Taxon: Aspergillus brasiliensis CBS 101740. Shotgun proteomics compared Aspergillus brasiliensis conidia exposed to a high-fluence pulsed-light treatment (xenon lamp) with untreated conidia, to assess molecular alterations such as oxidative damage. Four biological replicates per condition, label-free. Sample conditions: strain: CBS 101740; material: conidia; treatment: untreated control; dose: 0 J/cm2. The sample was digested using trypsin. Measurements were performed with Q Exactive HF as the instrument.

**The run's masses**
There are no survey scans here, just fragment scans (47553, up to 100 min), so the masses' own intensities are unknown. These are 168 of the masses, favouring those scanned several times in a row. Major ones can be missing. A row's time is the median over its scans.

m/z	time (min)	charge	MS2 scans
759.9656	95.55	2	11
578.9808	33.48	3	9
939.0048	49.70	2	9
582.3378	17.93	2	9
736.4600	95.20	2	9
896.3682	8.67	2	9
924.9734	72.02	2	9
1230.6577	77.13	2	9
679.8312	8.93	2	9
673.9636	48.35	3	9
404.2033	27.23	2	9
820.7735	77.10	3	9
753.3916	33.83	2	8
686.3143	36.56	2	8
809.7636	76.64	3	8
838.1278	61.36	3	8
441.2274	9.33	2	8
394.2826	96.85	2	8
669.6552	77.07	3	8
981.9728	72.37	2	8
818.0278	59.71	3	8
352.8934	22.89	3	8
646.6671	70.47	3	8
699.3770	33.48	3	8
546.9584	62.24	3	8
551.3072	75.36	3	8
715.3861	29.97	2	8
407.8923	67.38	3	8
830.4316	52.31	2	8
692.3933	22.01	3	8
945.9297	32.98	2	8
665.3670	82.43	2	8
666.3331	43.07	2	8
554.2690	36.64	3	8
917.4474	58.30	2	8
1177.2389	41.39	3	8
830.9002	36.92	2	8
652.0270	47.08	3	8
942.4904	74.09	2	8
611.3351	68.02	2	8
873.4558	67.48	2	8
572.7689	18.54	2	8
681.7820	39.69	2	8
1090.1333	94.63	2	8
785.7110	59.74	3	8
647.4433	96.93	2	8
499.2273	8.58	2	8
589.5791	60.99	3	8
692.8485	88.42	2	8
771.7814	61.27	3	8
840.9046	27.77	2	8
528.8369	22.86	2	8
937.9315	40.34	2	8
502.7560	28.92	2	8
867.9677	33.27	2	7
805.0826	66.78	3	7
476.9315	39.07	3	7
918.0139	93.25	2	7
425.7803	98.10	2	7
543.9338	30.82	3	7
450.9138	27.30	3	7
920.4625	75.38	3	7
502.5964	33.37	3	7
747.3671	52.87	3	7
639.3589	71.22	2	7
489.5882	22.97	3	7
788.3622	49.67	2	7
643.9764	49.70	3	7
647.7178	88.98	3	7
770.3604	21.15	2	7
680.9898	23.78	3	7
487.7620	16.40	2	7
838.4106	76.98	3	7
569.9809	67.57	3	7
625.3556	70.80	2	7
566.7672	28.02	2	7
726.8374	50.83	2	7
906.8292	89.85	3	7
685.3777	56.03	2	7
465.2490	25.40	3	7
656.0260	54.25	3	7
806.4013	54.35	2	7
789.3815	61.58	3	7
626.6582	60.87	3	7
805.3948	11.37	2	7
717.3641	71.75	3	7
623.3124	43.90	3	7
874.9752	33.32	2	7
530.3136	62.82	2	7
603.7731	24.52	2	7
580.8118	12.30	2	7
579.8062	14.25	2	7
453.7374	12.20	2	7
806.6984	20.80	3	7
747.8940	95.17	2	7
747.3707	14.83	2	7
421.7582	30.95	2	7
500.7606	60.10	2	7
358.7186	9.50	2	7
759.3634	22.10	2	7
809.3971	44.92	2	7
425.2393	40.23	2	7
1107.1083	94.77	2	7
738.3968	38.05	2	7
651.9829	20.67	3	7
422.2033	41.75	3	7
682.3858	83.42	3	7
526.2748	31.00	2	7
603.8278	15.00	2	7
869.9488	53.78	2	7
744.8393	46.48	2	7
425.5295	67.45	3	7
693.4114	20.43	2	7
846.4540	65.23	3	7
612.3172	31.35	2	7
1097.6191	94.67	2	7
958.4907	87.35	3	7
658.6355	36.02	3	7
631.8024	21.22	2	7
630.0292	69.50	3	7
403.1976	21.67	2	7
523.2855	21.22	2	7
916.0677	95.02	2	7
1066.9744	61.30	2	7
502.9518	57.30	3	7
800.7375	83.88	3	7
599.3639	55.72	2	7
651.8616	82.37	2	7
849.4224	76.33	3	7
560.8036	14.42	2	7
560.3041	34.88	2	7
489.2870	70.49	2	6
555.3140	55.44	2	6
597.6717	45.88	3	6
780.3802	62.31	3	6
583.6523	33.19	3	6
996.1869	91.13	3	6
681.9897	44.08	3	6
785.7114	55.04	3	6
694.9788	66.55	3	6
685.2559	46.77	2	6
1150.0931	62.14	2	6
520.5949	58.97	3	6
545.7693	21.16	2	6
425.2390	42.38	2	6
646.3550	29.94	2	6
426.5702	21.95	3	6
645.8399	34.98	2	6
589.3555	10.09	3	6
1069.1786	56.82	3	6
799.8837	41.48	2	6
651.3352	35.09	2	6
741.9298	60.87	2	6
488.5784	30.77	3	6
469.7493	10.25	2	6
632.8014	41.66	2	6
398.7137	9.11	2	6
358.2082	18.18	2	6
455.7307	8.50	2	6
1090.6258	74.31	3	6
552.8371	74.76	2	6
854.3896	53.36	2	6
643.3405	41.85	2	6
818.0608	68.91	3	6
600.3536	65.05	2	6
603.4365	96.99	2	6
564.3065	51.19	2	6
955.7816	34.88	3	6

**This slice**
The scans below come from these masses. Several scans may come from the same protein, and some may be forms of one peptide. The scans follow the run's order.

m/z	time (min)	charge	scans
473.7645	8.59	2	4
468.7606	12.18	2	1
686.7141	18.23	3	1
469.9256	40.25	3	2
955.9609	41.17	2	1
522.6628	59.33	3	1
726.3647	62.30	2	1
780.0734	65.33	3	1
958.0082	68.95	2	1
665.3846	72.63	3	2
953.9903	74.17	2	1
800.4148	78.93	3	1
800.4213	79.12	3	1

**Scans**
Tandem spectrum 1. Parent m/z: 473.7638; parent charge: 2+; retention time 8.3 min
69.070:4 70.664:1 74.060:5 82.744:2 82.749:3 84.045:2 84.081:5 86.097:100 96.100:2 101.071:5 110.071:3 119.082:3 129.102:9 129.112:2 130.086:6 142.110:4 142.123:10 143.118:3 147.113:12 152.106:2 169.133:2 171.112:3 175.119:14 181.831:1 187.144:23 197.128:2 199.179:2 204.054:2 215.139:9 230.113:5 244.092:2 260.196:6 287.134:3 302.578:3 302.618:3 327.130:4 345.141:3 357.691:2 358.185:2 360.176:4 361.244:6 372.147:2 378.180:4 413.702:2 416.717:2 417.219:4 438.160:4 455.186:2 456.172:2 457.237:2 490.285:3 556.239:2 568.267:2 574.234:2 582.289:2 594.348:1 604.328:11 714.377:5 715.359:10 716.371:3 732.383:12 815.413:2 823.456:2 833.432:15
Ions assigned: 147.113 [y_1 +K], 260.196 [y_2 +I], 361.244 [y_3 +T], 490.285 [y_4 +E], 604.328 [y_5 +N], 732.383 [y_6 +Q], 833.432 [y_7 +T], 417.219 [y_7^2], 215.139 [b_2 +IT], 457.237 [b_4 +QN], 129.102 [y_1-H2O], 130.086 [y_1-NH3], 714.377 [y_6-H2O], 715.359 [y_6-NH3], 357.691 [y_6-H2O^2], 358.185 [y_6-NH3^2], 815.413 [y_7-H2O], 197.128 [b_2-H2O], 568.267 [b_5-H2O], 187.144 [a_2], 230.113 [internal TQ], 244.092 [internal NE], 327.130 [internal NET-H2O], 345.141 [internal NET], 372.147 [internal QNE], 74.060 [immonium T], 84.045 [immonium E-H2O], 84.081 [immonium K-NH3], 86.097 [immonium L/I], 101.071 [immonium Q]
Rank 1: ITQNETIK (near certain, 99%)

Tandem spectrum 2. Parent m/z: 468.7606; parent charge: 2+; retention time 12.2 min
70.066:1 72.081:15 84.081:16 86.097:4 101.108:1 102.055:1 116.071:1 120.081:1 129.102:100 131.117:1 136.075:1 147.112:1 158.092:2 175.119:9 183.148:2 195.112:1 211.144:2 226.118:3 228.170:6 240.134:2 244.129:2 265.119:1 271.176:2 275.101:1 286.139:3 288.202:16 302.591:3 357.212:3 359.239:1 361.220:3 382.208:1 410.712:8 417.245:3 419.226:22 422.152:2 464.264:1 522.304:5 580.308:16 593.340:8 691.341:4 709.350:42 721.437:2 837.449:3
Ions assigned: 175.119 [y_1 +R], 288.202 [y_2 +L], 417.245 [y_3 +E], 580.308 [y_4 +Y], 709.350 [y_5 +E], 837.449 [y_6 +K], 419.226 [y_6^2], 228.170 [b_2 +VK], 357.212 [b_3 +E], 158.092 [y_1-NH3], 271.176 [y_2-NH3], 691.341 [y_5-H2O], 410.712 [y_6-NH3^2], 211.144 [b_2-NH3], 422.152 [internal EYE], 72.081 [immonium V], 84.081 [immonium K-NH3], 86.097 [immonium L/I], 101.108 [immonium K], 102.055 [immonium E], 136.075 [immonium Y]
Rank 1: VKEYELR (near certain, 99%)

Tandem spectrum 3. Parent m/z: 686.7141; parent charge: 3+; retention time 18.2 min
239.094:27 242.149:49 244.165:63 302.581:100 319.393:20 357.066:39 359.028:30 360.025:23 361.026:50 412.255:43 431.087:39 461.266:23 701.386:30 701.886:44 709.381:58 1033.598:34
Ions assigned: 244.165 [y_2 +PK], 412.255 [y_4 +PA], 709.381 [y_7 +PAE], 1033.598 [y_10 +PVK], 701.386 [y_14^2], 242.149 [b_3 +AGL], 701.886 [y_14^2 iso1]
Rank 1: AGLAESKPAAEPVKPAEPAPK (very likely, 90%)

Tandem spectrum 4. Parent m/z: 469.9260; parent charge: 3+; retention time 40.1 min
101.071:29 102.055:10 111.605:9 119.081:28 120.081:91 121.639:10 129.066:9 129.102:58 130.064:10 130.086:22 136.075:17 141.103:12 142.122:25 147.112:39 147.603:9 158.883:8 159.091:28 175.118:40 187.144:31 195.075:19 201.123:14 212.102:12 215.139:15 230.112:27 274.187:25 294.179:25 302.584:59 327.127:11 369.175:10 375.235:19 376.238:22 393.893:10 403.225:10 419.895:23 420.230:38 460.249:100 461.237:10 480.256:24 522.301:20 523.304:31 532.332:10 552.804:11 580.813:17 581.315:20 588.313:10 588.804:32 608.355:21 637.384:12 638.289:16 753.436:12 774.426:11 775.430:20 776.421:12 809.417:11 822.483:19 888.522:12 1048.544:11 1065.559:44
Relative to scan 1, the neutral mass is about 461.24 Da heavier. The peaks in common include that scan's b_2 and y_1. Moved by the same mass: scan 1's y_3 to 822.483 (y_6 here), y_5 to 1065.559 (y_8 here).
Ions assigned: 147.112 [y_1 +K], 294.179 [y_2 +F], 480.256 [y_3 +W], 608.355 [y_4 +K], 822.483 [y_6 +TI], 1065.559 [y_8 +NE], 215.139 [b_2 +IT], 129.102 [y_1-H2O], 130.086 [y_1-NH3], 1048.544 [y_8-NH3], 588.313 [y_9-H2O^2], 588.804 [y_9-NH3^2], 187.144 [a_2], 101.071 [immonium Q], 102.055 [immonium E], 120.081 [immonium F], 159.091 [immonium W]
Rank 1: ITQNETIKWFK (near certain, 99%)

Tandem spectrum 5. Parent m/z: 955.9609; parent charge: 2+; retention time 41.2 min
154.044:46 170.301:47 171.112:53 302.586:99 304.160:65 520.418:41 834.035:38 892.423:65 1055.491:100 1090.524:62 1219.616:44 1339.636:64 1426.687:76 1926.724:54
Ions assigned: 304.160 [y_2 +ER], 892.423 [y_8], 1055.491 [y_9 +Y], 1339.636 [y_12 +NGL], 1426.687 [y_13 +S], 171.112 [b_2 +AV], 1090.524 [b_11]
Rank 1: AVADQSNGLYATTVTDER (very likely, 90%)

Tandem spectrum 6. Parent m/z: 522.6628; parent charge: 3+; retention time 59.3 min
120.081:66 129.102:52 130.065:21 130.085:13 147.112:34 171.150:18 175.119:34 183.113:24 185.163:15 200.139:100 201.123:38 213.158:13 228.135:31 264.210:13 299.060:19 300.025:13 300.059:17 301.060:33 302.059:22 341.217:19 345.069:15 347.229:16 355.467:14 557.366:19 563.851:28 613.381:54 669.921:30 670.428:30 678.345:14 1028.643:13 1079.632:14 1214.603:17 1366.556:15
Ions assigned: 147.112 [y_1 +K], 347.229 [y_3 +SL], 557.366 [y_5 +PL], 563.851 [y_10^2], 613.381 [y_11^2 +V], 669.921 [y_12^2 +I], 228.135 [b_2 +NL], 341.217 [b_3 +I], 129.102 [y_1-H2O], 130.085 [y_1-NH3], 200.139 [a_2], 670.428 [y_12^2 iso1]
Rank 1: NLIVVSNRLPLSLK (very likely, 90%)

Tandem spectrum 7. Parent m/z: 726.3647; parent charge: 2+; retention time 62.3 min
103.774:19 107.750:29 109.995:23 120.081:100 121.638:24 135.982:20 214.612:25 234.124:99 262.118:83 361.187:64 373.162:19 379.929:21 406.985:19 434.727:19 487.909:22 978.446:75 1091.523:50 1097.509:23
Ions assigned: 978.446 [y_9], 1091.523 [y_10 +L], 262.118 [b_2 +NF], 361.187 [b_3 +V], 234.124 [a_2], 120.081 [immonium F]
Rank 1: NFVLC[+57.0215]AETLADAK (very likely, 90%)

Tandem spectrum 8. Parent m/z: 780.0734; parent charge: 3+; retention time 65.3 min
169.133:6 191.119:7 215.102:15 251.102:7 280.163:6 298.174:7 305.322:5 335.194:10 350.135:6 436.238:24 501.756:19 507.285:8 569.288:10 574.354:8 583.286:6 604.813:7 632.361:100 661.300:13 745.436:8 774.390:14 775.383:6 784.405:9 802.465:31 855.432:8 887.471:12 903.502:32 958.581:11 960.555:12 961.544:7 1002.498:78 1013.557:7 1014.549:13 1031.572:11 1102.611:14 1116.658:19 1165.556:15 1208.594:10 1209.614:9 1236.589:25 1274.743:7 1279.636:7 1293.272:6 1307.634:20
Ions assigned: 335.194 [y_3 +STK], 436.238 [y_4 +T], 632.361 [y_6 +PV], 745.436 [y_7 +I], 802.465 [y_8 +G], 903.502 [y_9 +T], 1031.572 [y_10 +Q], 1102.611 [y_11 +A], 661.300 [b_6], 774.390 [b_7 +L], 887.471 [b_8 +L], 1002.498 [b_9 +D], 501.756 [b_9^2], 1165.556 [b_10 +Y], 583.286 [b_10^2], 1236.589 [b_11 +A], 1307.634 [b_12 +A], 1013.557 [y_10-H2O], 1014.549 [y_10-NH3], 507.285 [y_10-H2O^2], 191.119 [a_2], 1279.636 [a_12], 280.163 [internal PVT-H2O], 298.174 [internal PVT], 350.135 [internal DYA]
Rank 1: FAGRNDLLDYAAQTGIPVTSTK (near certain, 99%)

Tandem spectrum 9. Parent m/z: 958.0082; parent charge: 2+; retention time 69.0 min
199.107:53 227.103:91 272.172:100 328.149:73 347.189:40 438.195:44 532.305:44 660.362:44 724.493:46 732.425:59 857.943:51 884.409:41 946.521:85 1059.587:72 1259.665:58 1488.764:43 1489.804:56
Ions assigned: 532.305 [y_5], 732.425 [y_7 +SI], 946.521 [y_9 +DV], 1059.587 [y_10 +I], 1259.665 [y_12 +EA], 1488.764 [y_14 +TQ], 857.943 [y_16^2 +PE], 199.107 [internal PE-CO], 227.103 [internal PE], 328.149 [internal PET]
Rank 1: LSPETQEAIDVSISNIAK (very likely, 90%)

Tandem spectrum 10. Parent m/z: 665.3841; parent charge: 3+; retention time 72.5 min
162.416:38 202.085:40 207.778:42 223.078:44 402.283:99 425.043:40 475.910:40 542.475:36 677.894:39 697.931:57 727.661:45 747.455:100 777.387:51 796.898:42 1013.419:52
Ions assigned: 402.283 [y_3 +VRK], 697.931 [y_12^2], 747.455 [y_13^2 +V], 202.085 [b_2 +SN]
Rank 1: SNDAIVALVRPIIDDVRK (toss-up, 60%)

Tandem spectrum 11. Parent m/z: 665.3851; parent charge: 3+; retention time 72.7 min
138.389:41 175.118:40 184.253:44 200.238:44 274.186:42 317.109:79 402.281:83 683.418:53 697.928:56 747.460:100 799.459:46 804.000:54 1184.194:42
Ions assigned: 402.281 [y_3 +VRK], 697.928 [y_12^2], 747.460 [y_13^2 +V], 804.000 [y_14^2 +I], 317.109 [b_3 +SND]
Rank 1: SNDAIVALVRPIIDDVRK (very likely, 90%)

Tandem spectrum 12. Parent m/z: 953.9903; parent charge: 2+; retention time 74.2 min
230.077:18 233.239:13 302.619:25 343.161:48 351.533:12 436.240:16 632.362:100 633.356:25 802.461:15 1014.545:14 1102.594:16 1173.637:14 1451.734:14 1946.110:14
Against scan 8, this peptide measures about 431.23 Da lighter. Recurring here: scan 8's y_4, y_6, y_8 and y_11. Moved by the same mass: that scan's b_7 to 343.161 (b_3 here).
Ions assigned: 436.240 [y_4], 632.362 [y_6 +PV], 802.461 [y_8 +GI], 1102.594 [y_11 +AQT], 1173.637 [y_12 +A], 1451.734 [y_14 +DY], 230.077 [b_2 +ND], 343.161 [b_3 +L], 1014.545 [y_10-NH3]
Rank 1: NDLLDYAAQTGIPVTSTK (very likely, 90%)

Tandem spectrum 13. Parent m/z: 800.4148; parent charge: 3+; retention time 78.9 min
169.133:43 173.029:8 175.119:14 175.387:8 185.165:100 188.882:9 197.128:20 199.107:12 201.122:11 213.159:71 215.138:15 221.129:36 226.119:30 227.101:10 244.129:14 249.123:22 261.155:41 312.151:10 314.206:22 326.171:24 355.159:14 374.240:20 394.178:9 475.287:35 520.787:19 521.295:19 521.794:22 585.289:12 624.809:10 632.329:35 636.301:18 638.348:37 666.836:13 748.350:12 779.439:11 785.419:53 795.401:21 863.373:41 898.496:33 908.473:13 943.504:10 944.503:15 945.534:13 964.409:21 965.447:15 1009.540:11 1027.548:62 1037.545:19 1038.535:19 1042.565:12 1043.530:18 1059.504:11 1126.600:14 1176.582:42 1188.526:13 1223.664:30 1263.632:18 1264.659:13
Ions assigned: 261.155 [y_2 +NK], 374.240 [y_3 +L], 475.287 [y_4 +T], 638.348 [y_5 +Y], 785.419 [y_6 +F], 898.496 [y_7 +L], 1027.548 [y_8 +E], 1126.600 [y_9 +V], 1223.664 [y_10 +P], 1043.530 [y_17^2], 213.159 [b_2 +LV], 314.206 [b_3 +T], 1176.582 [b_10], 244.129 [y_2-NH3], 1009.540 [y_8-H2O], 779.439 [b_7-H2O], 185.165 [a_2], 169.133 [internal PV-CO], 197.128 [internal PV], 199.107 [internal TP], 201.122 [internal VT], 215.138 [internal TL], 227.101 [internal PE], 326.171 [internal PVE], 748.350 [internal PEKEYT]
Rank 1: LVTPEKEYTDPVELFYTLNK (near certain, 99%)

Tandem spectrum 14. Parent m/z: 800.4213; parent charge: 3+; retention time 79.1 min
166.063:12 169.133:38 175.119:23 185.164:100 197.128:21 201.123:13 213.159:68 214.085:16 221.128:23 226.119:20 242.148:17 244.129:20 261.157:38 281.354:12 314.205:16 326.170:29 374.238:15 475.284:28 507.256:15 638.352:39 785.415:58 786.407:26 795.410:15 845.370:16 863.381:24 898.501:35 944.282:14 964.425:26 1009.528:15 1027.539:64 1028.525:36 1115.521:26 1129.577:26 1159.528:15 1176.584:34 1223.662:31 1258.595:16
Same precursor as scan 13 and at about the same time. Shared peaks include scan 13's y_2, y_3, y_4, y_5, y_6, y_7, y_8 and y_10.
Ions assigned: 261.157 [y_2 +NK], 374.238 [y_3 +L], 475.284 [y_4 +T], 638.352 [y_5 +Y], 785.415 [y_6 +F], 898.501 [y_7 +L], 1027.539 [y_8 +E], 1223.662 [y_10 +PV], 213.159 [b_2 +LV], 314.205 [b_3 +T], 1176.584 [b_10], 244.129 [y_2-NH3], 1009.528 [y_8-H2O], 185.164 [a_2], 169.133 [internal PV-CO], 197.128 [internal PV], 201.123 [internal VT], 326.170 [internal PVE]
Rank 1: LVTPEKEYTDPVELFYTLNK (near certain, 99%)

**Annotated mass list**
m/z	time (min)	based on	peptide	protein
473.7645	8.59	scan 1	ITQNETIK	60S ribosomal protein L11 (A0A1L9UHX0)
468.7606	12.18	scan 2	VKEYELR	60S ribosomal protein L11 (A0A1L9UHX0)
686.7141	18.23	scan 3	AGLAESKPAAEPVKPAEPAPK	Histidine biosynthesis trifunctional protein (A0A1L9URY9)
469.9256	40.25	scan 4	ITQNETIKWFK	60S ribosomal protein L11 (A0A1L9UHX0)
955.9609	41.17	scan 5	AVADQSNGLYATTVTDER	Histidine biosynthesis trifunctional protein (A0A1L9URY9)
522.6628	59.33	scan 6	NLIVVSNRLPLSLK	alpha,alpha-trehalose-phosphate synthase (UDP-forming) (A0A1L9UZJ7)
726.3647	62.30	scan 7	NFVLC[+57.0215]AETLADAK	alpha,alpha-trehalose-phosphate synthase (UDP-forming) (A0A1L9UZJ7)
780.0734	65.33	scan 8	FAGRNDLLDYAAQTGIPVTSTK	Argininosuccinate synthase (A0A1L9UBH9)
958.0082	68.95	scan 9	LSPETQEAIDVSISNIAK	Histidine biosynthesis trifunctional protein (A0A1L9URY9)
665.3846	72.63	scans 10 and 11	SNDAIVALVRPIIDDVRK	Histidine biosynthesis trifunctional protein (A0A1L9URY9)
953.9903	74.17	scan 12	NDLLDYAAQTGIPVTSTK	Argininosuccinate synthase (A0A1L9UBH9)
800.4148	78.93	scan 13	LVTPEKEYTDPVELFYTLNK	Argininosuccinate synthase (A0A1L9UBH9)
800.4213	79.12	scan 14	LVTPEKEYTDPVELFYTLNK	Argininosuccinate synthase (A0A1L9UBH9)

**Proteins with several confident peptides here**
- Scans 1, 2 and 4: 3 peptides of 60S ribosomal protein L11 (ASPBRDRAFT_126882, A0A1L9UHX0). These scans cover residues 90-96 and 158-168 of its 176 residues.
- Scans 3, 5, 9 and 11: 4 peptides of Histidine biosynthesis trifunctional protein (ASPBRDRAFT_27361, A0A1L9URY9). These scans cover residues 198-215, 399-419, 450-467 and 502-519 of its 868 residues. Scan 10 may belong here too.
- Scans 6 and 7: 2 peptides of alpha,alpha-trehalose-phosphate synthase (UDP-forming) (ASPBRDRAFT_36148, A0A1L9UZJ7). These scans cover residues 5-18 and 205-217 of its 471 residues.
- Scans 8, 12, 13 and 14: 3 peptides of Argininosuccinate synthase (ASPBRDRAFT_46323, A0A1L9UBH9). These scans cover residues 155-176 and 236-255 of its 417 residues.